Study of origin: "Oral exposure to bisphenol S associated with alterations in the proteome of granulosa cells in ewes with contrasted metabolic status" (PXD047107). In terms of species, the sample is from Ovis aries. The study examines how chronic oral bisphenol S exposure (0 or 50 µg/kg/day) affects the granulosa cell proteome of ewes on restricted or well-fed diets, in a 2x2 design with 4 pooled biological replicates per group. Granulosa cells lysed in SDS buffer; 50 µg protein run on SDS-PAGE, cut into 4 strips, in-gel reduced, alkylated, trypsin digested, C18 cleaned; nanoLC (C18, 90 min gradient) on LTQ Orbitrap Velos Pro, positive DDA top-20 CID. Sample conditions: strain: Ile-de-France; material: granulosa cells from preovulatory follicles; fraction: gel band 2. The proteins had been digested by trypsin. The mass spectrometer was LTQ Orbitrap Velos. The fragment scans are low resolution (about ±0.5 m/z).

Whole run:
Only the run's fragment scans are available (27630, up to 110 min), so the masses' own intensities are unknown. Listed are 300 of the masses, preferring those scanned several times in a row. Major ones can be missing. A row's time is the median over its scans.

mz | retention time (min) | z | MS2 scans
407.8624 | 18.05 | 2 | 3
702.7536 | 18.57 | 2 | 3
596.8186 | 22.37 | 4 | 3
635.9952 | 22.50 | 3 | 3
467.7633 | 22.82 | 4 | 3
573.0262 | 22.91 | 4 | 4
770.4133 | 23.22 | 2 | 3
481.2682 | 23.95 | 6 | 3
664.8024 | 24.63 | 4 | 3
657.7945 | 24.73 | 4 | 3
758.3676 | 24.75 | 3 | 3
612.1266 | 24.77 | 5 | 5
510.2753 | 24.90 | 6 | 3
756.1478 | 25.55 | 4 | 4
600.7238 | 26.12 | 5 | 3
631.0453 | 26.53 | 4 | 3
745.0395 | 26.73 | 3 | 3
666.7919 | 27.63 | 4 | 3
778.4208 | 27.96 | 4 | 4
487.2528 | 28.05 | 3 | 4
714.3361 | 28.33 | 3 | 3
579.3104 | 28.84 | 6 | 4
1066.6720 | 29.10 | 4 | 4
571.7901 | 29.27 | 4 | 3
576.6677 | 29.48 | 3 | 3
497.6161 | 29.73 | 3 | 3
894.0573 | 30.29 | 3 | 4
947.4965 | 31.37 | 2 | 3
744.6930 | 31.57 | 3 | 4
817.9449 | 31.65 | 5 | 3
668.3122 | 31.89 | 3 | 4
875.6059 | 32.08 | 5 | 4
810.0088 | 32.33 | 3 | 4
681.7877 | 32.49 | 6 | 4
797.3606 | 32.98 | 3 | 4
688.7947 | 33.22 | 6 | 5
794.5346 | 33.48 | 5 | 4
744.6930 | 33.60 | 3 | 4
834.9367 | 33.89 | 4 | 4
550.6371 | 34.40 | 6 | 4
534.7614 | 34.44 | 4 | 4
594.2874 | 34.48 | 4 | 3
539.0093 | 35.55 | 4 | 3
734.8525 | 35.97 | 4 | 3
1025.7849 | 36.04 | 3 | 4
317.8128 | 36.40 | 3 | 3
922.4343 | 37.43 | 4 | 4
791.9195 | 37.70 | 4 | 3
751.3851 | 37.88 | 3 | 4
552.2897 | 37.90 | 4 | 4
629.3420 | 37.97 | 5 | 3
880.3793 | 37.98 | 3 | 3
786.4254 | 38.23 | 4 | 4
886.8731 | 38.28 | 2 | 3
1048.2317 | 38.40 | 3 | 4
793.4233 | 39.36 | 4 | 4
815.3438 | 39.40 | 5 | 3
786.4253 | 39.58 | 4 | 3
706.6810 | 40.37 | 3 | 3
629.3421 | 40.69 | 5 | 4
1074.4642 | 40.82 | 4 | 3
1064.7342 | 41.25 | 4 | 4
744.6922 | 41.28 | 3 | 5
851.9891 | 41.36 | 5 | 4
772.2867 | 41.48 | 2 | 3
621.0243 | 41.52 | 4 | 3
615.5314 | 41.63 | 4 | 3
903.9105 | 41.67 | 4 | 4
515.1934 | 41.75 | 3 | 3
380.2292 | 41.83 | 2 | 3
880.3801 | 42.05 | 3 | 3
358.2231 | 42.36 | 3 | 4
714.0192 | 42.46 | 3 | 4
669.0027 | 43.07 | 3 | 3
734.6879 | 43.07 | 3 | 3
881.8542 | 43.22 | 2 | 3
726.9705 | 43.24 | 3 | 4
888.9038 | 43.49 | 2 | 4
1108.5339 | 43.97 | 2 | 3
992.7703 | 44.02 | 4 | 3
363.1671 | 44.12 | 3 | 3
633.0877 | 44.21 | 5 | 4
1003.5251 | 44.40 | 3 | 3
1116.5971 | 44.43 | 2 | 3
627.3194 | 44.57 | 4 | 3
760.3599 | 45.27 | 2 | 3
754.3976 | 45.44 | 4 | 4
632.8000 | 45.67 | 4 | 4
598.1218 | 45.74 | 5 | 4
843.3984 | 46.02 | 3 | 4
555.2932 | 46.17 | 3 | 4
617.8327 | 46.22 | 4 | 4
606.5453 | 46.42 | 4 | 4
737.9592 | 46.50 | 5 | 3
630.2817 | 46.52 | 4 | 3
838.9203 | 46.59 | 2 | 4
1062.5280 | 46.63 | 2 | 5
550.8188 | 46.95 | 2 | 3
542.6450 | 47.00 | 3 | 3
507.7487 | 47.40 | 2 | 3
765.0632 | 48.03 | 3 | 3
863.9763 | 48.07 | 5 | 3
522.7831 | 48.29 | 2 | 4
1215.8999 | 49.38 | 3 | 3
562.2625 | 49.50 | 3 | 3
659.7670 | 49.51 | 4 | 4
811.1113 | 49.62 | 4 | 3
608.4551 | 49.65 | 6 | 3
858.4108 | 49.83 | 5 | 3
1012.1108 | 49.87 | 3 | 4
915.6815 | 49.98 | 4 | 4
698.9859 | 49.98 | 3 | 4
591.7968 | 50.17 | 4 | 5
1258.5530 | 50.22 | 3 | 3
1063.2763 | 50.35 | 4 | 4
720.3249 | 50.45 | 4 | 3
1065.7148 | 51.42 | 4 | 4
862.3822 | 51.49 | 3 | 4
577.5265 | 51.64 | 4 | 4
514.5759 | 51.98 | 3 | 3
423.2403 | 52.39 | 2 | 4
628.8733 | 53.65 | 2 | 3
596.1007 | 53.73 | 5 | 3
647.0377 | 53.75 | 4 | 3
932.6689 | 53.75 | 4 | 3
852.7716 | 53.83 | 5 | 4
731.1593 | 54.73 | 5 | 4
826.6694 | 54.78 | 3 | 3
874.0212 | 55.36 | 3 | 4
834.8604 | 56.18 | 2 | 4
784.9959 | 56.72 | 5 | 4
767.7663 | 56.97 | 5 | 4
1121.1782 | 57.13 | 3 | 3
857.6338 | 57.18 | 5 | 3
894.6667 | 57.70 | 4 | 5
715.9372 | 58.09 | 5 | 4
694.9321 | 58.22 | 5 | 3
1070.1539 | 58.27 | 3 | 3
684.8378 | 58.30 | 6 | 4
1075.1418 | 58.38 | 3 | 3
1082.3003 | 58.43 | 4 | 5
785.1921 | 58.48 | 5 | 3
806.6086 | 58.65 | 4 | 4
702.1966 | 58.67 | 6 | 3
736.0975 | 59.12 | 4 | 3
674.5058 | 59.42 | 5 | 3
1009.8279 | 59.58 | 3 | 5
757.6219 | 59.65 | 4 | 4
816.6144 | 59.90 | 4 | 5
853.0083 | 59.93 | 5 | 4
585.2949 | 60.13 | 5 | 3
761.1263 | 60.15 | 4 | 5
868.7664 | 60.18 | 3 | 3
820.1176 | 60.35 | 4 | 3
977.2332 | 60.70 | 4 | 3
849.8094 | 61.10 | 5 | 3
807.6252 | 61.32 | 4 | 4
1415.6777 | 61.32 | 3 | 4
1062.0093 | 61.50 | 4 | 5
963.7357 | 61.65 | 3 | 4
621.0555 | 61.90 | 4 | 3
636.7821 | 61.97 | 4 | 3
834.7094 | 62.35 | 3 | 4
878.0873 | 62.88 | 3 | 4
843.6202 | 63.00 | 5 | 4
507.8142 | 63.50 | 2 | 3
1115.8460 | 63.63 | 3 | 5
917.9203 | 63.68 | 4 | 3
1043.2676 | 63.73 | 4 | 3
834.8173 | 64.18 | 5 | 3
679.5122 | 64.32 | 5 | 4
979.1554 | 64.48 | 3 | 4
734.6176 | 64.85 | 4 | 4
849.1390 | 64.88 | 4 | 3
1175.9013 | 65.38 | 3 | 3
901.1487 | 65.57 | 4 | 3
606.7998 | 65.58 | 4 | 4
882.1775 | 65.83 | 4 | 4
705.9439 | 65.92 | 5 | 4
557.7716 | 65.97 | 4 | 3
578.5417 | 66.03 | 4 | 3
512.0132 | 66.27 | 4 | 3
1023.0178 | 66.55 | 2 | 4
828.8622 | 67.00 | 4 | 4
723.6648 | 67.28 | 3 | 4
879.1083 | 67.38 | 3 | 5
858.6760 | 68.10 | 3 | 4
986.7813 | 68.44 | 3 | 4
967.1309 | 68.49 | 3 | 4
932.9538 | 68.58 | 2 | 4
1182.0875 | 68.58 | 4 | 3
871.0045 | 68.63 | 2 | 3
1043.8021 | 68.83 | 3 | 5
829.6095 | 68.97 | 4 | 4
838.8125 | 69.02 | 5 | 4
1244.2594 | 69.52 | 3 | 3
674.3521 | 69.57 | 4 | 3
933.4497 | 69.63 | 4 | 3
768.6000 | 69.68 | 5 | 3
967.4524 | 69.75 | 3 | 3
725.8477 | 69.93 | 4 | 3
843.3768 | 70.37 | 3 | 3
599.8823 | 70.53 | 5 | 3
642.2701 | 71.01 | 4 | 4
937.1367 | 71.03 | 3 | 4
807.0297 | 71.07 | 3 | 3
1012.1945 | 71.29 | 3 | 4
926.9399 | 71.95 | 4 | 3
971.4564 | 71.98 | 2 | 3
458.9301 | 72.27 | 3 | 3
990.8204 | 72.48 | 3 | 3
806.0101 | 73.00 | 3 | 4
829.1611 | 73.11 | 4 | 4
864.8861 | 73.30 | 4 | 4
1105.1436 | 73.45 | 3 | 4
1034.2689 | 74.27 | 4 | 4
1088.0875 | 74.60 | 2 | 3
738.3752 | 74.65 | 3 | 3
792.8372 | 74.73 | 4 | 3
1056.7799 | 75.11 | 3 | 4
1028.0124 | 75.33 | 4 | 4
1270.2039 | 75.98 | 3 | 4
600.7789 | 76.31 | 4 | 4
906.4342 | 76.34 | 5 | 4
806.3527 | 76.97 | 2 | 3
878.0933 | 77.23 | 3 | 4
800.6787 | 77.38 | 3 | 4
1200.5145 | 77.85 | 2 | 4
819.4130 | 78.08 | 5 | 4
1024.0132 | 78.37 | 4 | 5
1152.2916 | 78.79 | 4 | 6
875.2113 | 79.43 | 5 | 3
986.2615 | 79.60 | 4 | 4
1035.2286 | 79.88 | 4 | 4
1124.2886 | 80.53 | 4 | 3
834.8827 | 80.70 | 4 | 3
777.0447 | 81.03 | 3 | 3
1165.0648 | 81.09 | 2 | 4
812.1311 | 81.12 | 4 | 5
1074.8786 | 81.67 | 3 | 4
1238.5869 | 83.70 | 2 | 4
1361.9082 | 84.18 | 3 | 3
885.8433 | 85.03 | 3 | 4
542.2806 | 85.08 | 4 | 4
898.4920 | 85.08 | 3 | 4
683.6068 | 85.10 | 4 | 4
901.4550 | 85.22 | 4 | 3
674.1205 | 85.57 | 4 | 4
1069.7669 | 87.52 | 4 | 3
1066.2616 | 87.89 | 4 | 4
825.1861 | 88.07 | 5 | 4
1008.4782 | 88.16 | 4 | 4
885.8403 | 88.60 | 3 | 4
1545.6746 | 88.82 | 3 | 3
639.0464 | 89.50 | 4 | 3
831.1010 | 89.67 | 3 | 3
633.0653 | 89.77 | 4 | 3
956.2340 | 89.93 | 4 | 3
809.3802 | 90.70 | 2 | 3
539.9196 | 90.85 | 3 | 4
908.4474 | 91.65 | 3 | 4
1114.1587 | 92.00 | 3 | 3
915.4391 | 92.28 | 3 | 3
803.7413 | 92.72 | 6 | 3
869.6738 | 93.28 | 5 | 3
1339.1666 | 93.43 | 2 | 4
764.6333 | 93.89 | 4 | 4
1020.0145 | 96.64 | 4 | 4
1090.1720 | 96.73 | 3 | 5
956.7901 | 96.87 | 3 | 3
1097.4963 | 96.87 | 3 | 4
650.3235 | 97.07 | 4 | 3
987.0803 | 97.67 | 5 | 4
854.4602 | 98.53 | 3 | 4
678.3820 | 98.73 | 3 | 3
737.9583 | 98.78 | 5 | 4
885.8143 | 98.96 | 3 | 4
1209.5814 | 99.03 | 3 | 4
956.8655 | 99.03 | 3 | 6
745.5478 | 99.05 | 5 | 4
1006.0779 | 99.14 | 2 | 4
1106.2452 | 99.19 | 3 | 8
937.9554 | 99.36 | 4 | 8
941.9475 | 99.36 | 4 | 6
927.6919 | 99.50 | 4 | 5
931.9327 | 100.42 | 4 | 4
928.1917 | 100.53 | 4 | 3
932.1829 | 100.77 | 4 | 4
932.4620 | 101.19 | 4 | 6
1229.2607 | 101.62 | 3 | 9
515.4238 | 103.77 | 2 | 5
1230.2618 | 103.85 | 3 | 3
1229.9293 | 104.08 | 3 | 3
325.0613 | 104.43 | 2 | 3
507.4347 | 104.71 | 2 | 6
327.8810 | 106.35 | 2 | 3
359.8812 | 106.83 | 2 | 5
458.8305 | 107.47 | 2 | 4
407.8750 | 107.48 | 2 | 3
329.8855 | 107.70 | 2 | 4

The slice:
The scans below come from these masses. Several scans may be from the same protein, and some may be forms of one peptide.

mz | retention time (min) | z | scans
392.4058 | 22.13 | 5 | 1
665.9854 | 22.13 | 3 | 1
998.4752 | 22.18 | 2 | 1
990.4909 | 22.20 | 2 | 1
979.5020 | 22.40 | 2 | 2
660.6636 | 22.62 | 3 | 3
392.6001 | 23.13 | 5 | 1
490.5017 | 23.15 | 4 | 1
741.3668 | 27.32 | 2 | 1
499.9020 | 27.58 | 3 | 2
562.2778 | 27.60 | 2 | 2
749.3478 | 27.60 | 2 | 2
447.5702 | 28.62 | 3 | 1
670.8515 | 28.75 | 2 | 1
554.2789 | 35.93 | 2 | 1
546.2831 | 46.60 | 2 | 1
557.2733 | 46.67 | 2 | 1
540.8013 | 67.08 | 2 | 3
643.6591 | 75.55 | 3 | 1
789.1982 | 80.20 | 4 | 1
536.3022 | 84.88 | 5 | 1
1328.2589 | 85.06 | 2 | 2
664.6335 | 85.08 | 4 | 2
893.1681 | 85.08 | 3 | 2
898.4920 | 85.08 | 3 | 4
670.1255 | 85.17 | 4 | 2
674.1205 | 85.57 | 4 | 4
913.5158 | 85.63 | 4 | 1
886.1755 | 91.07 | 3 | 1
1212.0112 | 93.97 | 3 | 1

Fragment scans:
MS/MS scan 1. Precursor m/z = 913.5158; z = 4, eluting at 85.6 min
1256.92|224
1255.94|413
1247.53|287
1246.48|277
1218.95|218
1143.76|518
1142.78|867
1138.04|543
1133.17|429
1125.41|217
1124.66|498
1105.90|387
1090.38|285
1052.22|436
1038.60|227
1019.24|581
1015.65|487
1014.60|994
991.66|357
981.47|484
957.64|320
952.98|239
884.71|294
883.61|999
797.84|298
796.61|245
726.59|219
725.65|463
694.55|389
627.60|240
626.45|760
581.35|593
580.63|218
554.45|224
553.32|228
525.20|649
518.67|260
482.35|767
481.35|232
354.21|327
Likeliest peptide: QLEQVIAINLLPSRDTQYLSLIKMSAVTGPVPR (90%)
Protein: Fibrinogen alpha chain (FGA, A0AC11E6W8)
Fragment annotation: 626.45 = y6, 725.65 = y7, 796.61 = y8, 883.61 = y9, 1014.60 = y10, 1142.78 = y11, 981.47 = y18++, 1038.60 = y19++, 957.64 = y26+++, 952.98 = b25+++, 481.35 = b4-H2O, 482.35 = b4-NH3, 581.35 = b5-NH3, 991.66 = b9-H2O, 1133.17 = b20-H2O++, 1246.48 = b22-H2O++, 627.60 = y6 M+1, 726.59 = y7 M+1, 884.71 = y9 M+1, 1015.65 = y10 M+1, 1143.76 = y11 M+1

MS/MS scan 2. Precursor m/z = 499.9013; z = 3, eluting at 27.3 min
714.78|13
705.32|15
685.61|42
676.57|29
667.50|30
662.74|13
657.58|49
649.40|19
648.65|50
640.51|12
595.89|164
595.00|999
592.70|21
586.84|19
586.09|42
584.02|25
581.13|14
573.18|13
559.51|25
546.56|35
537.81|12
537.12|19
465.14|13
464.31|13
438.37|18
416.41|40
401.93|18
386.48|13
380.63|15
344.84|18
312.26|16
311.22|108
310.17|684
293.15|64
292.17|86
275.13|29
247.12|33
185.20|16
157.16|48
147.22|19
Likeliest peptide: ALEHKVDLEDYK, carrying a calcium ion in place of two protons (+37.947 Da) at an undetermined site (90%)
Protein: Fibrinogen alpha chain (FGA, A0AC11E6W8)
Fragment annotation: 310.17 = y2, 592.70 = y9++, 657.58 = y10++, 416.41 = b7++, 595.00 = b10++, 676.57 = b11++, 292.17 = y2-H2O, 584.02 = y9-H2O++, 157.16 = a2

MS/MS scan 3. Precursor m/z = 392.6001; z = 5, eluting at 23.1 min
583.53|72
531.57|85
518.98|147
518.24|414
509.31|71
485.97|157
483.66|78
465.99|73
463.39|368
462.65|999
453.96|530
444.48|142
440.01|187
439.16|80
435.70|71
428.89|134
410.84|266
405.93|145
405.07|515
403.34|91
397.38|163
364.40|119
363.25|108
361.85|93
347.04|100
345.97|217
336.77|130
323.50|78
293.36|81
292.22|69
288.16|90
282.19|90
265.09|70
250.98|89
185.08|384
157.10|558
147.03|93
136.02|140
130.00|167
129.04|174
Likeliest peptide: ALEHKVDLEDYKN[Deamidated]QQK (65%); or ALEHKVDLEDYKNQQ[Deamidated]K (15%); or ALEHKVDLEDYKNQ[Deamidated]QK (15%)
The doubt is over which residue is modified.
Protein: Fibrinogen alpha chain (FGA, A0AC11E6W8)
Fragment annotation under the best match: 147.03 = y1, 403.34 = y3, 518.24 = y4, 462.65 = y7++, 185.08 = b2, 397.38 = b7++, 453.96 = b8++, 129.04 = y1-H2O, 509.31 = b9-H2O++, 157.10 = a2, 136.02 = imm Y

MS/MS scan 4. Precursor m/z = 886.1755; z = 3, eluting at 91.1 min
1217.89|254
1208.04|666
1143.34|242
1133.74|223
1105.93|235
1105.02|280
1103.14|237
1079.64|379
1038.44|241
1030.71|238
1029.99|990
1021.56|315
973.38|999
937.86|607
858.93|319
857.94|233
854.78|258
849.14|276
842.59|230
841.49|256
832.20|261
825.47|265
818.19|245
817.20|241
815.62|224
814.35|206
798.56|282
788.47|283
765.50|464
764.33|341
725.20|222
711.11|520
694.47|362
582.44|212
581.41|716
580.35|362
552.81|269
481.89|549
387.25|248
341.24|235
Likeliest peptide: QLEQVIAINLLPSRDTQYLSLIK selected as M+1 (50%); or QLEQVIAINLLPSRDTQ[Deamidated]YLSLIK (20%); or QLEQVIAIN[Deamidated]LLPSRDTQYLSLIK (10%)
Protein: Fibrinogen alpha chain (FGA, A0AC11E6W8), if the peptide is right
Fragment annotation under the best match: 711.11 = y12++, 937.86 = y16++, 973.38 = y17++, 1029.99 = y18++, 1143.34 = y20++, 1208.04 = y21++, 788.47 = b14++, 580.35 = b5-H2O

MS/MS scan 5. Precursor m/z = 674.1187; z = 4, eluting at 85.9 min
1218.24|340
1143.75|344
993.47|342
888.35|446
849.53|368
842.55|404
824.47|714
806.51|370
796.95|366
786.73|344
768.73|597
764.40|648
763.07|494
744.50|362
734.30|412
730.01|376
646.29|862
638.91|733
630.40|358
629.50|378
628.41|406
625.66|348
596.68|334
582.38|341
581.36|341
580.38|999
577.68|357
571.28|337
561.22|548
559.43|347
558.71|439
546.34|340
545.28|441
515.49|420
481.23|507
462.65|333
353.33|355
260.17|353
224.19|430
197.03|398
Likeliest peptide: QLEQVIAINLLPSRDTQYLSLIK plus a calcium ion in place of two protons (+37.947 Da), site not determined (40%)
Protein: Fibrinogen alpha chain (FGA, A0AC11E6W8), if the peptide is right
Fragment annotation: 260.17 = y2, 730.01 = y12++, 786.73 = y13++

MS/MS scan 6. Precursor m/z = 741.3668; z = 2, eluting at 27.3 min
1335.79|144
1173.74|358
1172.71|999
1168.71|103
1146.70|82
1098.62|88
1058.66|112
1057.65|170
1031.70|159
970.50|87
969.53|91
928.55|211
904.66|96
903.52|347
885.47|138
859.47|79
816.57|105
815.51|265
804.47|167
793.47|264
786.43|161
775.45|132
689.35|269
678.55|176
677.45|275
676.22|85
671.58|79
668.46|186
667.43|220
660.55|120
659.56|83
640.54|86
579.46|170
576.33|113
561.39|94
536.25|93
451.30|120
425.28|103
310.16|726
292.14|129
Likeliest peptide: ALEHKVDLEDYK and a sodium ion in place of a proton (+21.982 Da), position not fixed by the fragments (90%)
Protein: Fibrinogen alpha chain (FGA, A0AC11E6W8)
Fragment annotation: 310.16 = y2, 425.28 = y3, 667.43 = y5, 804.47 = y6, 903.52 = y7, 1031.70 = y8, 1168.71 = y9, 451.30 = b4, 579.46 = b5, 678.55 = b6, 815.51 = b7, 928.55 = b8, 1057.65 = b9, 1172.71 = b10, 1335.79 = b11, 786.43 = y6-H2O, 885.47 = y7-H2O, 640.54 = y10-H2O++, 561.39 = b5-H2O, 660.55 = b6-H2O, 816.57 = b7 M+1, 904.66 = y7 M+1, 1058.66 = b9 M+1, 1173.74 = b10 M+1

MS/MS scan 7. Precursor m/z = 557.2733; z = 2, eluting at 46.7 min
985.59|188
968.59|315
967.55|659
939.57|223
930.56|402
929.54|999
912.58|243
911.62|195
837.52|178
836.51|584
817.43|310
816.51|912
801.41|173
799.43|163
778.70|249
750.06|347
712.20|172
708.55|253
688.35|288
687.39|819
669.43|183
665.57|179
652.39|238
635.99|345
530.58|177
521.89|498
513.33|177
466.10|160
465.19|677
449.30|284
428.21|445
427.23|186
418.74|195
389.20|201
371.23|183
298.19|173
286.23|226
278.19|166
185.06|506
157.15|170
Likeliest peptide: ALLEMQQMK with a sodium ion in place of a proton (+21.982 Da) (unlocalised) (90%)
Protein: Fibrinogen alpha chain (FGA, A0AC11E6W8)
Fragment annotation: 278.19 = y2, 816.51 = y6, 929.54 = y7, 465.19 = y7++, 521.89 = y8++, 298.19 = b3, 449.30 = b4, 708.55 = b6, 836.51 = b7, 967.55 = b8, 389.20 = y3-NH3, 799.43 = y6-NH3, 912.58 = y7-NH3, 157.15 = a2, 939.57 = a8, 817.43 = y6 M+1, 837.52 = b7 M+1, 930.56 = y7 M+1, 968.59 = b8 M+1

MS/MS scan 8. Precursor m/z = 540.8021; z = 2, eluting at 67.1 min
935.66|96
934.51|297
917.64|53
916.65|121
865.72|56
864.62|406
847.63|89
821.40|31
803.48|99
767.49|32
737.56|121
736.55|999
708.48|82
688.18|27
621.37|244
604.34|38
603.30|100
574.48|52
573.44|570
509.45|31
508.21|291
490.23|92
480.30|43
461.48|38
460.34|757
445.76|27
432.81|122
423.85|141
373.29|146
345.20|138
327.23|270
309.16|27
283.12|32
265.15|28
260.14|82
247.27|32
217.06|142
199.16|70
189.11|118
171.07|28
Likeliest peptide: DTQYLSLIK (99%)
Protein: Fibrinogen alpha chain (FGA, A0AC11E6W8)
Fragment annotation: 260.14 = y2, 373.29 = y3, 460.34 = y4, 573.44 = y5, 736.55 = y6, 864.62 = y7, 432.81 = y7++, 217.06 = b2, 345.20 = b3, 508.21 = b4, 621.37 = b5, 708.48 = b6, 821.40 = b7, 934.51 = b8, 423.85 = y7-H2O++, 199.16 = b2-H2O, 327.23 = b3-H2O, 490.23 = b4-H2O, 603.30 = b5-H2O, 803.48 = b7-H2O, 189.11 = a2, 480.30 = a4, 461.48 = y4 M+1, 574.48 = y5 M+1, 737.56 = y6 M+1, 865.72 = y7 M+1, 935.66 = b8 M+1

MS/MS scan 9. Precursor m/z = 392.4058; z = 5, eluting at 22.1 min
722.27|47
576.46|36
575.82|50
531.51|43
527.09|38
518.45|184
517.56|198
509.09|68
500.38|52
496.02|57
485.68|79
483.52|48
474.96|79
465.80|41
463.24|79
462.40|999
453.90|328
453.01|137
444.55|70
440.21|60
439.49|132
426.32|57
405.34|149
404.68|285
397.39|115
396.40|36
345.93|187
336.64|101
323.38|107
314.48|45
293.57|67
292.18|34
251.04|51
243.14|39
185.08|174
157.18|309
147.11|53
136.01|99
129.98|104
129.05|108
Likeliest peptide: ALEHKVDLEDYKNQQK (99%)
Protein: Fibrinogen alpha chain (FGA, A0AC11E6W8)
Fragment annotation: 147.11 = y1, 323.38 = y5++, 404.68 = y6++, 462.40 = y7++, 185.08 = b2, 397.39 = b7++, 453.90 = b8++, 575.82 = b10++, 129.05 = y1-H2O, 157.18 = a2, 136.01 = imm Y

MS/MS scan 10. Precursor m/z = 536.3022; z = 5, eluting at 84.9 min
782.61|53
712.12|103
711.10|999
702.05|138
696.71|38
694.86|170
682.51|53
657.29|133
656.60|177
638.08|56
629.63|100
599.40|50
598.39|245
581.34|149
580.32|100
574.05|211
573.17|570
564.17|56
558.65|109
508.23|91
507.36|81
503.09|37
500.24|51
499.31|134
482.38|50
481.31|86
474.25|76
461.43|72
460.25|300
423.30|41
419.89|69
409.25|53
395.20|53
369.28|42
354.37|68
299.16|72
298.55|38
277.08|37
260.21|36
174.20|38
Likeliest peptide: QLEQVIAINLLPSRDTQYLSLIK, carrying a sodium ion in place of a proton (+21.982 Da) at an undetermined site (40%)
Protein: Fibrinogen alpha chain (FGA, A0AC11E6W8), if the peptide is right
Fragment annotation: 260.21 = y2, 460.25 = y4, 573.17 = y5, 656.60 = y17+++, 499.31 = b4, 598.39 = b5, 481.31 = b4-H2O, 580.32 = b5-H2O, 581.34 = b5-NH3, 461.43 = y4 M+1, 500.24 = b4 M+1, 574.05 = y5 M+1, 599.40 = b5 M+1

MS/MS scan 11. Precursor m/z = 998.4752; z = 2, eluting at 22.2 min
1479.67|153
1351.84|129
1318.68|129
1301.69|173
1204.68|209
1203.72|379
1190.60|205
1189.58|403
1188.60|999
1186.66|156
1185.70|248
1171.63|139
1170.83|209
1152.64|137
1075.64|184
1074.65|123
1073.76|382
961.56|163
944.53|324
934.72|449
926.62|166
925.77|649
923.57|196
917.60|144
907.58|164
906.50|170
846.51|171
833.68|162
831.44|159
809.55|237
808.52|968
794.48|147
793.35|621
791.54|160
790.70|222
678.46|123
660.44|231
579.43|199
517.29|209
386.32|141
Relative to scan 6, the neutral mass is about 514.22 Da heavier. Recurring here: that scan's b5 and b6. Shifted by that mass: that scan's y6 to 1318.68 (y10 here).
Likeliest peptide: ALEHKVDLEDYKNQQK with a calcium ion in place of two protons (+37.947 Da); the site is not settled (90%)
Protein: Fibrinogen alpha chain (FGA, A0AC11E6W8)
Fragment annotation: 517.29 = y4, 808.52 = y6, 923.57 = y7, 1203.72 = y9, 1318.68 = y10, 579.43 = b5, 678.46 = b6, 793.35 = b7, 1073.76 = b9, 1188.60 = b10, 1351.84 = b11, 1479.67 = b12, 925.77 = b15++, 386.32 = y3-NH3, 1301.69 = y10-NH3, 660.44 = b6-H2O, 794.48 = b7 M+1, 809.55 = y6 M+1, 1074.65 = b9 M+1, 1189.58 = b10 M+1, 1204.68 = y9 M+1

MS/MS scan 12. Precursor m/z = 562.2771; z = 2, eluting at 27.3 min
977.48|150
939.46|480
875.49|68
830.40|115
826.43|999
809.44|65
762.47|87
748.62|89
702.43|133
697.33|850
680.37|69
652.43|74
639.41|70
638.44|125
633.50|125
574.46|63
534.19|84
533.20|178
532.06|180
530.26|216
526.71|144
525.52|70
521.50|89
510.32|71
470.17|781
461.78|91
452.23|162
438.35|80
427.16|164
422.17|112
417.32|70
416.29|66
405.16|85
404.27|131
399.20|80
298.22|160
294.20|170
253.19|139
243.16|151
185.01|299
Against scan 7, the neutral mass is about 10.01 Da heavier. Shared peaks include scan 7's b3. Moved by the same mass, divided by the ion's charge: that scan's b8 to 977.48, y6 to 826.43, y7 to 939.46, y7++ to 470.17, y8++ to 526.71.
Likeliest peptide: ALLEM[Oxidation]QQM[Oxidation]K (99%)
Protein: Fibrinogen alpha chain (FGA, A0AC11E6W8)
Fragment annotation: 294.20 = y2, 422.17 = y3, 697.33 = y5, 826.43 = y6, 939.46 = y7, 470.17 = y7++, 526.71 = y8++, 185.01 = b2, 298.22 = b3, 427.16 = b4, 574.46 = b5, 702.43 = b6, 830.40 = b7, 977.48 = b8, 404.27 = y3-H2O, 680.37 = y5-NH3, 809.44 = y6-NH3

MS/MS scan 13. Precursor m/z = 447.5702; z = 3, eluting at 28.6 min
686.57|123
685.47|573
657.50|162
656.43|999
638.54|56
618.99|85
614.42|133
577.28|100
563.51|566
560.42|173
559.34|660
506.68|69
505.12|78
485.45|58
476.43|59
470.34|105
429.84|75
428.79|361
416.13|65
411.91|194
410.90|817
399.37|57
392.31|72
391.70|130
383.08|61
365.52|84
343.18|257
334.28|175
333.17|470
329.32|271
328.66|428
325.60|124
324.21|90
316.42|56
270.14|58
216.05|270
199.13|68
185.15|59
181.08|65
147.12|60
Likeliest peptide: SQLREAPPEWK (99%)
Protein: Fibrinogen alpha chain (FGA, A0AC11E6W8)
Fragment annotation: 147.12 = y1, 333.17 = y2, 559.34 = y4, 656.43 = y5, 328.66 = y5++, 428.79 = y7++, 563.51 = y9++, 216.05 = b2, 485.45 = b4, 614.42 = b5, 685.47 = b6, 343.18 = b6++, 391.70 = b7++, 505.12 = b9++, 199.13 = b2-NH3, 560.42 = y4 M+1, 657.50 = y5 M+1, 686.57 = b6 M+1

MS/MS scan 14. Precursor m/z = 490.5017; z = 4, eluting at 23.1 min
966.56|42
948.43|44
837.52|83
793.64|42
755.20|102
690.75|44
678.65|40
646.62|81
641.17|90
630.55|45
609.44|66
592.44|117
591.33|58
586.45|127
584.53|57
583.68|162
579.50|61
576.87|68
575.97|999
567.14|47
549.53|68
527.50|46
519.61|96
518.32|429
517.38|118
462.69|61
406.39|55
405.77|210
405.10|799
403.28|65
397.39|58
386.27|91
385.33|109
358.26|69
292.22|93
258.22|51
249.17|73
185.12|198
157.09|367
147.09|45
Against scan 9, this peptide measures about 0.99 Da heavier. Shared peaks include that scan's b2, b7++, b10++, y1, y6++ and y7++.
Likeliest peptide: ALEHKVDLEDYKN[Deamidated]QQK (85%); or ALEHKVDLEDYKNQQ[Deamidated]K (5%)
The doubt is over which residue is modified.
Protein: Fibrinogen alpha chain (FGA, A0AC11E6W8)
Fragment annotation under the best match: 147.09 = y1, 403.28 = y3, 518.32 = y4, 646.62 = y5, 405.10 = y6++, 462.69 = y7++, 527.50 = y8++, 583.68 = y9++, 641.17 = y10++, 690.75 = y11++, 755.20 = y12++, 549.53 = y13+++, 592.44 = y14+++, 185.12 = b2, 579.50 = b5, 793.64 = b7, 397.39 = b7++, 575.97 = b10++, 519.61 = b13+++, 258.22 = y2-NH3, 385.33 = y3-H2O, 586.45 = y14-H2O+++, 157.09 = a2

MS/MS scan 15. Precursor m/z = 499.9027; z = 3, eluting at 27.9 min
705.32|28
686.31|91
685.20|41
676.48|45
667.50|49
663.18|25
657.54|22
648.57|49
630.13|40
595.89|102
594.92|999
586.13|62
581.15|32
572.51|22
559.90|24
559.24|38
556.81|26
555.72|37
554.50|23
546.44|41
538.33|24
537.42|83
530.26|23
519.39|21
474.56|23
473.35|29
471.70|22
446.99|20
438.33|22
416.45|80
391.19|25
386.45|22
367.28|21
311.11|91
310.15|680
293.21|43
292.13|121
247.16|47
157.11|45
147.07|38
Likeliest peptide: no reliable match

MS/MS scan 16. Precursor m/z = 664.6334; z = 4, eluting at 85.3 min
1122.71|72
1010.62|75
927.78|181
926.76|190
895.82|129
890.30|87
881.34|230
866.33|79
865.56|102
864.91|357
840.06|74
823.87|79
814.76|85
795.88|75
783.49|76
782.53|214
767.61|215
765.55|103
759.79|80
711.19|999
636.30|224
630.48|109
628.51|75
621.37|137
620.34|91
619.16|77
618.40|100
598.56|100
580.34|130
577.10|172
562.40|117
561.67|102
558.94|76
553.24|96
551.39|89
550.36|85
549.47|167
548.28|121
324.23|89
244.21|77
Likeliest peptide: QLEQVIAINLLPSRDTQYLSLIK (90%)
Protein: Fibrinogen alpha chain (FGA, A0AC11E6W8)
Fragment annotation: 864.91 = y7, 711.19 = y12++, 767.61 = y13++, 881.34 = y15++, 598.56 = b5, 782.53 = b7, 895.82 = b8, 1122.71 = b10, 765.55 = b7-NH3, 783.49 = b7 M+1

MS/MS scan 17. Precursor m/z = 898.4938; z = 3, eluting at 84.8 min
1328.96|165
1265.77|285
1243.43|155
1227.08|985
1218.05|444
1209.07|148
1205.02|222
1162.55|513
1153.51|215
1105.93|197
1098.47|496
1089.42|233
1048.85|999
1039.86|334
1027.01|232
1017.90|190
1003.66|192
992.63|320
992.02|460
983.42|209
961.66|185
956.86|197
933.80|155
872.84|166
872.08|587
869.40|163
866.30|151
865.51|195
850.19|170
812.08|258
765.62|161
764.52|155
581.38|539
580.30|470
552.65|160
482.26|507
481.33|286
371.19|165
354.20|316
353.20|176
Likeliest peptide: QLEQVIAINLLPSRDTQYLSLIK and a potassium ion in place of a proton (+37.956 Da), position not fixed by the fragments (40%)
Protein: Fibrinogen alpha chain (FGA, A0AC11E6W8), if the peptide is right
Fragment annotation: 956.86 = y16++, 992.02 = y17++, 1048.85 = y18++, 1098.47 = y19++, 1162.55 = y20++, 1227.08 = y21++, 371.19 = b3, 1218.05 = b21++, 353.20 = b3-H2O, 354.20 = b3-NH3, 482.26 = b4-NH3, 580.30 = b5-H2O, 581.38 = b5-NH3, 764.52 = b7-H2O

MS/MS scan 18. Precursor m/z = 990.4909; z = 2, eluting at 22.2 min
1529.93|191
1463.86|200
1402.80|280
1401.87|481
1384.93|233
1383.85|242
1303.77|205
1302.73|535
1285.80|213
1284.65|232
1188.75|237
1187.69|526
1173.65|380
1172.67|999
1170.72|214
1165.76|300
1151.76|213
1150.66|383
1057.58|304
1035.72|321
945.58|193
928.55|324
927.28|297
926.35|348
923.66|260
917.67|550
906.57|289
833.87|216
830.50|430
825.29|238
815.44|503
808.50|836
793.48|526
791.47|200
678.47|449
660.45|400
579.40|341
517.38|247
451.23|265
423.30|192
Against scan 6, the neutral mass is about 498.25 Da heavier. Shared peaks include that scan's b4, b5, b6, b9 and b10. Shifted by that mass: scan 6's y2 to 808.50 (y6 here), y3 to 923.66 (y7 here), y6 to 1302.73 (y10 here), y7 to 1401.87 (y11 here), y8 to 1529.93 (y12 here).
Likeliest peptide: ALEHKVDLEDYKNQQK with a sodium ion in place of a proton (+21.982 Da) (unlocalised) (90%)
Protein: Fibrinogen alpha chain (FGA, A0AC11E6W8)
Fragment annotation: 517.38 = y4, 808.50 = y6, 923.66 = y7, 1187.69 = y9, 1302.73 = y10, 1401.87 = y11, 1529.93 = y12, 833.87 = y13++, 451.23 = b4, 579.40 = b5, 678.47 = b6, 793.48 = b7, 906.57 = b8, 1057.58 = b9, 1172.67 = b10, 1463.86 = b12, 917.67 = b15++, 791.47 = y6-NH3, 1284.65 = y10-H2O, 660.45 = b6-H2O, 423.30 = a4, 1173.65 = b10 M+1, 1188.75 = y9 M+1, 1285.80 = y10-H2O M+1, 1303.77 = y10 M+1, 1402.80 = y11 M+1

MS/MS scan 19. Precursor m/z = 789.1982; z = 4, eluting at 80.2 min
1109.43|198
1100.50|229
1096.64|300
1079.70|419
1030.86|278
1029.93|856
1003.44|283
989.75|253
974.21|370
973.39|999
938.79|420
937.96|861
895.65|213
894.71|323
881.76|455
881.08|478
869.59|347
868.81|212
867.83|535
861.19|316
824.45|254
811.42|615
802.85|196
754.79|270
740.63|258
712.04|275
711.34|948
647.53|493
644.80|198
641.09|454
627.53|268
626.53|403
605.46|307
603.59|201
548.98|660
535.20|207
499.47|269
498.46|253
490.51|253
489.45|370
Likeliest peptide: NQQKQLEQVIAINLLPSRDTQYLSLIK (99%)
Protein: Fibrinogen alpha chain (FGA, A0AC11E6W8)
Fragment annotation: 824.45 = y14++, 881.08 = y15++, 937.96 = y16++, 973.39 = y17++, 1029.93 = y18++, 740.63 = b6, 869.59 = b7, 1096.64 = b9, 548.98 = b9++, 605.46 = b10++, 641.09 = b11++, 754.79 = b13++, 811.42 = b14++, 867.83 = b15++, 1003.44 = b26+++, 499.47 = b8++ or b4

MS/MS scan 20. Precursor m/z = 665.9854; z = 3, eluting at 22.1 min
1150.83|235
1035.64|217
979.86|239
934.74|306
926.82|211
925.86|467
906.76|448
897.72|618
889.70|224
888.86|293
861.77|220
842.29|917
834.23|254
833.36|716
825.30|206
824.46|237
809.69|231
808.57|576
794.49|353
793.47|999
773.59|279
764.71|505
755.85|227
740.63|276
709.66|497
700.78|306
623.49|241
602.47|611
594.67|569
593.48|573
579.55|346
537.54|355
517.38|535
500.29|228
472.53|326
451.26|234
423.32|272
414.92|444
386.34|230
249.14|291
The same neutral mass as scan 11, in a different charge state and at about the same time. The peaks in common include that scan's b5, b7, b15++, y4 and y6.
Likeliest peptide: ALEHKVDLEDYKNQQK, carrying a calcium ion in place of two protons (+37.947 Da) at an undetermined site (90%)
Protein: Fibrinogen alpha chain (FGA, A0AC11E6W8)
Fragment annotation: 517.38 = y4, 808.57 = y6, 602.47 = y9++, 709.66 = y11++, 773.59 = y12++, 842.29 = y13++, 451.26 = b4, 579.55 = b5, 793.47 = b7, 537.54 = b9++, 740.63 = b12++, 861.77 = b14++, 925.86 = b15++, 386.34 = y3-NH3, 500.29 = y4-NH3, 423.32 = a4, 906.76 = y14++ or b8, 794.49 = b7 M+1, 809.69 = y6 M+1

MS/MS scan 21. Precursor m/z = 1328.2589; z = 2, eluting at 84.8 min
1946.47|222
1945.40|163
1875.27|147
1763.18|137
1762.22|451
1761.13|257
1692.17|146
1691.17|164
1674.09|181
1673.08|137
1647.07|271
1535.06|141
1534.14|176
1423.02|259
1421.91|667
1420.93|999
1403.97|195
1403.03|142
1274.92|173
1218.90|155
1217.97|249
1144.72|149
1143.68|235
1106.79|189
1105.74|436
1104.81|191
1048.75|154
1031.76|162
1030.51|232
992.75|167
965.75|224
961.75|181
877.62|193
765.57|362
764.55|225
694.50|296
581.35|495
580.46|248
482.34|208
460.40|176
Likeliest peptide: QLEQVIAINLLPSRDTQYLSLIK (90%)
Protein: Fibrinogen alpha chain (FGA, A0AC11E6W8)
Fragment annotation: 460.40 = y4, 965.75 = y8, 1420.93 = y12, 1534.14 = y13, 1647.07 = y14, 1761.13 = y15, 1945.40 = y17, 1691.17 = b15, 1403.97 = y12-NH3, 482.34 = b4-NH3, 580.46 = b5-H2O, 581.35 = b5-NH3, 694.50 = b6-NH3, 764.55 = b7-H2O, 765.57 = b7-NH3, 877.62 = b8-H2O, 992.75 = b9-NH3, 1104.81 = b10-H2O, 1105.74 = b10-NH3, 1673.08 = b15-H2O, 1674.09 = b15-NH3, 1106.79 = b10-NH3 M+1, 1421.91 = y12 M+1, 1535.06 = y13 M+1, 1692.17 = b15 M+1, 1946.47 = y17 M+1

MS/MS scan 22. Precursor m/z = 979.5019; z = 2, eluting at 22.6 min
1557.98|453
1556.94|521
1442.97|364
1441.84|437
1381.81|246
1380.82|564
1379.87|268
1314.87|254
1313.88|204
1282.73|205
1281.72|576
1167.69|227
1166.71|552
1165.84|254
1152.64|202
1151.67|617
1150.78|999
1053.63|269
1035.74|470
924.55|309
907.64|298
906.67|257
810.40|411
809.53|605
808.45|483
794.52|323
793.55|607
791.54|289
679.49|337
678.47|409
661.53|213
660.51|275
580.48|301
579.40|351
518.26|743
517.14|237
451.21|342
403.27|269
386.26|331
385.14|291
Compared with scan 14, the neutral mass is about 0.99 Da lighter. Recurring here: that scan's b5, b7 and y3.
Likeliest peptide: ALEHKVDLEDYKNQQK (99%)
Protein: Fibrinogen alpha chain (FGA, A0AC11E6W8)
Fragment annotation: 403.27 = y3, 517.14 = y4, 808.45 = y6, 1165.84 = y9, 1379.87 = y11, 451.21 = b4, 579.40 = b5, 678.47 = b6, 793.55 = b7, 906.67 = b8, 1035.74 = b9, 1150.78 = b10, 1313.88 = b11, 1441.84 = b12, 385.14 = y3-H2O, 791.54 = y6-NH3, 660.51 = b6-H2O, 794.52 = b7 M+1, 1151.67 = b10 M+1, 1442.97 = b12 M+1

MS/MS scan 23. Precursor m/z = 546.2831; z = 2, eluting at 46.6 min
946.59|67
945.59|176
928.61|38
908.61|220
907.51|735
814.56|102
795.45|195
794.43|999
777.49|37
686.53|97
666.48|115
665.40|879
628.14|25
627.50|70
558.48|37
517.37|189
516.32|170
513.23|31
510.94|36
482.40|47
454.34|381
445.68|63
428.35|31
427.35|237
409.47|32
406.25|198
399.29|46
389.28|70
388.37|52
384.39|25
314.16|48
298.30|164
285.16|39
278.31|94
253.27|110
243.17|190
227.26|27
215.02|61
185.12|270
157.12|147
Compared with scan 7, this peptide measures about 21.98 Da lighter. Recurring here: scan 7's b3 and y2. Moved by the same mass: scan 7's b4 to 427.35, b6 to 686.53, b7 to 814.56, b8 to 945.59, y6 to 794.43.
Likeliest peptide: ALLEMQQMK (99%)
Protein: Fibrinogen alpha chain (FGA, A0AC11E6W8)
Fragment annotation: 278.31 = y2, 406.25 = y3, 665.40 = y5, 794.43 = y6, 907.51 = y7, 454.34 = y7++, 510.94 = y8++, 185.12 = b2, 298.30 = b3, 427.35 = b4, 558.48 = b5, 686.53 = b6, 814.56 = b7, 945.59 = b8, 388.37 = y3-H2O, 389.28 = y3-NH3, 516.32 = y4-H2O, 517.37 = y4-NH3, 777.49 = y6-NH3, 409.47 = b4-H2O, 928.61 = b8-NH3, 157.12 = a2, 399.29 = a4, 428.35 = b4 M+1, 666.48 = y5 M+1, 795.45 = y6 M+1, 908.61 = y7 M+1, 946.59 = b8 M+1

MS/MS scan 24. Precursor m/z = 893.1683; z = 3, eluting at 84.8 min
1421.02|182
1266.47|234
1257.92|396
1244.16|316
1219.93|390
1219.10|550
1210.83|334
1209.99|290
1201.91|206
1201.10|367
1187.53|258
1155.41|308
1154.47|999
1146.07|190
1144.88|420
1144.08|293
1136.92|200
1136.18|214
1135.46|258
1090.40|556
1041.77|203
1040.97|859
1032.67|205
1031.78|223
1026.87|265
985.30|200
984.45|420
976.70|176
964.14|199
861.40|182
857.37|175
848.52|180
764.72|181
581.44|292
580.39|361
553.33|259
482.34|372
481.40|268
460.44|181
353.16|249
Likeliest peptide: none found

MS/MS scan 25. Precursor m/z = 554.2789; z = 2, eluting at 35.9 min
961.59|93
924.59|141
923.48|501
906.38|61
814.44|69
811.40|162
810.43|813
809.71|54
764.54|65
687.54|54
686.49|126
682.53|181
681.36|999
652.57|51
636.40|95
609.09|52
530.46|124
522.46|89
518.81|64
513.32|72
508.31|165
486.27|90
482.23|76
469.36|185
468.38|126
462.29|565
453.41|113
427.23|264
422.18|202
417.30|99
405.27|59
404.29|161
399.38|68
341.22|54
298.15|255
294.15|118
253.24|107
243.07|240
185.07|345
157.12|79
Relative to scan 12, this peptide measures about 16.00 Da lighter. Recurring here: that scan's b2, b3, b4, y2 and y3. Moved by the same mass: scan 12's b6 to 686.49, b7 to 814.44, b8 to 961.59, y5 to 681.36, y6 to 810.43.
Likeliest peptide: ALLEMQQM[Oxidation]K (99%)
Protein: Fibrinogen alpha chain (FGA, A0AC11E6W8)
Fragment annotation: 294.15 = y2, 422.18 = y3, 681.36 = y5, 341.22 = y5++, 810.43 = y6, 923.48 = y7, 462.29 = y7++, 518.81 = y8++, 185.07 = b2, 298.15 = b3, 427.23 = b4, 686.49 = b6, 814.44 = b7, 961.59 = b8, 404.29 = y3-H2O, 906.38 = y7-NH3, 453.41 = y7-H2O++, 157.12 = a2, 399.38 = a4, 682.53 = y5 M+1, 687.54 = b6 M+1, 811.40 = y6 M+1, 924.59 = y7 M+1

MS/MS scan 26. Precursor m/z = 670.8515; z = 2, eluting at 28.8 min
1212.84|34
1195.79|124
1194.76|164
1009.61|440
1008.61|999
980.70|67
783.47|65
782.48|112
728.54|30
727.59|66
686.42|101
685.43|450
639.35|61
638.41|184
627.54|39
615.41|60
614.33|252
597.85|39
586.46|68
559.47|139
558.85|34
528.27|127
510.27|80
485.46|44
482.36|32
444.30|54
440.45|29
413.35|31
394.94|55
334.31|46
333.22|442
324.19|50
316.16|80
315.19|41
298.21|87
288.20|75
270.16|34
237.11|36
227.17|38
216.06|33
Same neutral mass as scan 13, at another charge and at about the same time. Shared peaks include scan 13's b2, b4, b5, b6, y2 and y4.
Likeliest peptide: SQLREAPPEWK (99%)
Protein: Fibrinogen alpha chain (FGA, A0AC11E6W8)
Fragment annotation: 333.22 = y2, 559.47 = y4, 727.59 = y6, 627.54 = y10++, 216.06 = b2, 485.46 = b4, 614.33 = b5, 685.43 = b6, 782.48 = b7, 1008.61 = b9, 1194.76 = b10, 315.19 = y2-H2O, 316.16 = y2-NH3, 444.30 = y3-H2O, 638.41 = y5-H2O, 586.46 = a5, 980.70 = a9, 615.41 = b5 M+1, 686.42 = b6 M+1, 728.54 = y6 M+1, 783.47 = b7 M+1, 1009.61 = b9 M+1, 1195.79 = b10 M+1

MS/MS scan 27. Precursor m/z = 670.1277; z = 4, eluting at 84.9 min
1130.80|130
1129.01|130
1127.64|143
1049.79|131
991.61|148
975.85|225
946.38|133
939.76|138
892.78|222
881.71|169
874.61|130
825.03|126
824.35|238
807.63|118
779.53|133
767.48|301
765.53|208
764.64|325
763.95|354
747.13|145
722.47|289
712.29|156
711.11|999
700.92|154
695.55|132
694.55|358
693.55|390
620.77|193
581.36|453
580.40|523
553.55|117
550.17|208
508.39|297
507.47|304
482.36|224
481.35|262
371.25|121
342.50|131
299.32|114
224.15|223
Likeliest peptide: unassigned

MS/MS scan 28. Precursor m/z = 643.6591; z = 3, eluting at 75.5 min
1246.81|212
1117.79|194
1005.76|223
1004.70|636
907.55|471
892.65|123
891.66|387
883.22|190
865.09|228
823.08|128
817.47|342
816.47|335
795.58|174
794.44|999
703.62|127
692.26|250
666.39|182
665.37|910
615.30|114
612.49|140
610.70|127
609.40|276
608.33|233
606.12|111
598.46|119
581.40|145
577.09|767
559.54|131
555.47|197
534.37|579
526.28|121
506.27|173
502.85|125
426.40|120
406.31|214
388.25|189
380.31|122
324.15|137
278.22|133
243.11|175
Against scan 23, this peptide measures about 837.40 Da heavier. Shared peaks include scan 23's y2, y3, y5, y6 and y7.
Likeliest peptide: EAPPEWKALLEMQQMK (99%)
Protein: Fibrinogen alpha chain (FGA, A0AC11E6W8)
Fragment annotation: 278.22 = y2, 406.31 = y3, 534.37 = y4, 665.37 = y5, 794.44 = y6, 907.55 = y7, 610.70 = y10++, 703.62 = y11++, 816.47 = y13++, 865.09 = y14++, 577.09 = y14+++, 388.25 = y3-H2O, 506.27 = b5-H2O, 559.54 = b10-H2O++, 817.47 = b14-H2O++, 883.22 = b15-H2O++, 666.39 = y5 M+1, 795.58 = y6 M+1

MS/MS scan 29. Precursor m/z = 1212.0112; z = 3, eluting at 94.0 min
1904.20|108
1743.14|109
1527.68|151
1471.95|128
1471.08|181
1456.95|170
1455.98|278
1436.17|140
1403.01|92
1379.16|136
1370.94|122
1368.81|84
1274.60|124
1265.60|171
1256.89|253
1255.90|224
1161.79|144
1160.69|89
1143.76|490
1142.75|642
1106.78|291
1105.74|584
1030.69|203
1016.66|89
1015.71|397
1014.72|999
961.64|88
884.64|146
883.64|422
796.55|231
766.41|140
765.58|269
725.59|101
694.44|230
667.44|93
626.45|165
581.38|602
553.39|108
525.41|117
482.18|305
Relative to scan 1, the neutral mass is about 17.02 Da lighter. Recurring here: scan 1's y6, y7, y8, y9, y10 and y11.
Likeliest peptide: [Gln->pyro-Glu]-QLEQVIAINLLPSRDTQYLSLIKMSAVTGPVPR (99%)
Protein: Fibrinogen alpha chain (FGA, A0AC11E6W8)
Fragment annotation: 525.41 = y5, 626.45 = y6, 725.59 = y7, 796.55 = y8, 883.64 = y9, 1014.72 = y10, 1142.75 = y11, 1255.90 = y12, 1368.81 = y13, 1455.98 = y14, 1265.60 = y23++, 1379.16 = y25++, 1471.08 = y27++, 1527.68 = y28++, 482.18 = b4, 581.38 = b5, 694.44 = b6, 765.58 = b7, 1105.74 = b10, 1403.01 = b13, 553.39 = a5 or b10++, 766.41 = b7 M+1, 884.64 = y9 M+1, 1015.71 = y10 M+1, 1106.78 = b10 M+1, 1143.76 = y11 M+1, 1456.95 = y14 M+1

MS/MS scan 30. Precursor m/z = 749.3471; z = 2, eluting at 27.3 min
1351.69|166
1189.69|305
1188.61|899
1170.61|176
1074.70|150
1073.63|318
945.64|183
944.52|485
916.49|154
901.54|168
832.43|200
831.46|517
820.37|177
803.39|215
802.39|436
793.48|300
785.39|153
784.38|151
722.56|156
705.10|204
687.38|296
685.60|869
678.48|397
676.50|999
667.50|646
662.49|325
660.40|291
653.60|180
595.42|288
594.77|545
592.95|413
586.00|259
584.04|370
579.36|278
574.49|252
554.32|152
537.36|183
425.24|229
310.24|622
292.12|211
The same neutral mass as scan 2, at another charge and at about the same time. The peaks in common include that scan's b10++, b11++, y2 and y9++.
Likeliest peptide: ALEHKVDLEDYK with a calcium ion in place of two protons (+37.947 Da); the site is not settled (90%)
Protein: Fibrinogen alpha chain (FGA, A0AC11E6W8)
Fragment annotation: 310.24 = y2, 425.24 = y3, 554.32 = y4, 667.50 = y5, 820.37 = y6, 592.95 = y9++, 579.36 = b5, 678.48 = b6, 831.46 = b7, 944.52 = b8, 1073.63 = b9, 1188.61 = b10, 594.77 = b10++, 1351.69 = b11, 676.50 = b11++, 901.54 = y7-H2O, 705.10 = y11-H2O++, 660.40 = b6-H2O, 1170.61 = b10-H2O, 916.49 = a8, 537.36 = b9++ or y4-NH3, 832.43 = b7 M+1, 945.64 = b8 M+1, 1074.70 = b9 M+1, 1189.69 = b10 M+1

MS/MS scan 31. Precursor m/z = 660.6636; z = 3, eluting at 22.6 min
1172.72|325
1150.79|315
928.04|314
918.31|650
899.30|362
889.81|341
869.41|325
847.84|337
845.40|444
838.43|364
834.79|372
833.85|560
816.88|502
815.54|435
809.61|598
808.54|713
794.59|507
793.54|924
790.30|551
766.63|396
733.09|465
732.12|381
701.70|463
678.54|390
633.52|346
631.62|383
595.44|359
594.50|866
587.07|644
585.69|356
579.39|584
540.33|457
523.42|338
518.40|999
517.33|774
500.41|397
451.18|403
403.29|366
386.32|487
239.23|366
The same neutral mass as scan 18, at another charge and at about the same time. A modification may sit on another residue here, which would move the fragments between the two sites. Shared peaks include scan 18's b5, b6, b10, y4, y6 and y13++.
Likeliest peptide: ALEHKVDLEDYKNQQK plus a sodium ion in place of a proton (+21.982 Da), site not determined (90%)
Protein: Fibrinogen alpha chain (FGA, A0AC11E6W8)
Fragment annotation: 403.29 = y3, 517.33 = y4, 808.54 = y6, 701.70 = y11++, 833.85 = y13++, 579.39 = b5, 678.54 = b6, 815.54 = b7, 1172.72 = b10, 587.07 = b10++

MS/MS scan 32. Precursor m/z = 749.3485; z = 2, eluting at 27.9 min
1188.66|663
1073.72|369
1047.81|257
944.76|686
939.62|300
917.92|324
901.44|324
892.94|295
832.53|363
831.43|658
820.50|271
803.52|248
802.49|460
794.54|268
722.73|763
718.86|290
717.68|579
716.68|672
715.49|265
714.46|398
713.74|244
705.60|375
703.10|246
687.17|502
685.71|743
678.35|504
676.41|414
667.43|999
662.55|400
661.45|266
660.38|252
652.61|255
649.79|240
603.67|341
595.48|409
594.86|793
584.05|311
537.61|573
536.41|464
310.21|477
Likeliest peptide: no peptide assigned

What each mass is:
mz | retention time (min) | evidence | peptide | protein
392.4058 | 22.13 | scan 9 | ALEHKVDLEDYKNQQK | FGA
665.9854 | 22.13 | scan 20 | ALEHKVDLEDYKNQQK with a calcium ion in place of two protons (+37.947 Da) (unlocalised) | FGA
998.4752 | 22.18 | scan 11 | ALEHKVDLEDYKNQQK plus a calcium ion in place of two protons (+37.947 Da), site not determined | FGA
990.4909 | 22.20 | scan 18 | ALEHKVDLEDYKNQQK plus a sodium ion in place of a proton (+21.982 Da), site not determined | FGA
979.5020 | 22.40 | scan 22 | ALEHKVDLEDYKNQQK | FGA
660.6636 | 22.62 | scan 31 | ALEHKVDLEDYKNQQK, carrying a sodium ion in place of a proton (+21.982 Da) at an undetermined site | FGA
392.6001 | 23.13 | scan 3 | ALEHKVDLEDYKN[Deamidated]QQK (site uncertain) | FGA
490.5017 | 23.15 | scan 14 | ALEHKVDLEDYKN[Deamidated]QQK (site uncertain) | FGA
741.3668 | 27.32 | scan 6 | ALEHKVDLEDYK plus a sodium ion in place of a proton (+21.982 Da), site not determined | FGA
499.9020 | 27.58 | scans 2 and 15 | ALEHKVDLEDYK with a calcium ion in place of two protons (+37.947 Da) (unlocalised) | FGA
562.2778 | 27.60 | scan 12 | ALLEM[Oxidation]QQM[Oxidation]K | FGA
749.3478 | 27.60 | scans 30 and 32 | ALEHKVDLEDYK + a calcium ion in place of two protons (+37.947 Da) (site open) | FGA
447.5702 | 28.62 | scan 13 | SQLREAPPEWK | FGA
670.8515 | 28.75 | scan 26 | SQLREAPPEWK | FGA
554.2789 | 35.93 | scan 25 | ALLEMQQM[Oxidation]K | FGA
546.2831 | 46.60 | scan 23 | ALLEMQQMK | FGA
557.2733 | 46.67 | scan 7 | ALLEMQQMK + a sodium ion in place of a proton (+21.982 Da) (site open) | FGA
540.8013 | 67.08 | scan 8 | DTQYLSLIK | FGA
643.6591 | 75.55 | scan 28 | EAPPEWKALLEMQQMK | FGA
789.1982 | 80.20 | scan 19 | NQQKQLEQVIAINLLPSRDTQYLSLIK | FGA
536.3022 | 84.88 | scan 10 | QLEQVIAINLLPSRDTQYLSLIK and a sodium ion in place of a proton (+21.982 Da), position not fixed by the fragments (only a guess) | FGA, if the peptide is right
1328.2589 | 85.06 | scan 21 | QLEQVIAINLLPSRDTQYLSLIK | FGA
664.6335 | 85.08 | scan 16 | QLEQVIAINLLPSRDTQYLSLIK | FGA
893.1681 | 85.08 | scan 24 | unassigned | -
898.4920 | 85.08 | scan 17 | QLEQVIAINLLPSRDTQYLSLIK with a potassium ion in place of a proton (+37.956 Da); the site is not settled (only a guess) | FGA, if the peptide is right
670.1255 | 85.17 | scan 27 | unassigned | -
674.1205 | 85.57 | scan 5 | QLEQVIAINLLPSRDTQYLSLIK plus a calcium ion in place of two protons (+37.947 Da), site not determined (only a guess) | FGA, if the peptide is right
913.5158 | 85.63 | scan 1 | QLEQVIAINLLPSRDTQYLSLIKMSAVTGPVPR | FGA
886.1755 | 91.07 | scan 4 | QLEQVIAINLLPSRDTQYLSLIK selected as M+1 (uncertain) | FGA, if the peptide is right
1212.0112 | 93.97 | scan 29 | [Gln->pyro-Glu]-QLEQVIAINLLPSRDTQYLSLIKMSAVTGPVPR | FGA

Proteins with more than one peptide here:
- Scans 1, 2, 3, 6, 7, 8, 9, 11, 12, 13, 14, 16, 18, 19, 20, 21, 22, 23, 25, 26, 28, 29, 30 and 31: 9 peptides of Fibrinogen alpha chain (FGA, A0AC11E6W8). These scans cover residues 216-264 and 268-287 of its 864 residues. Scans 4, 5, 10 and 17 may belong here too.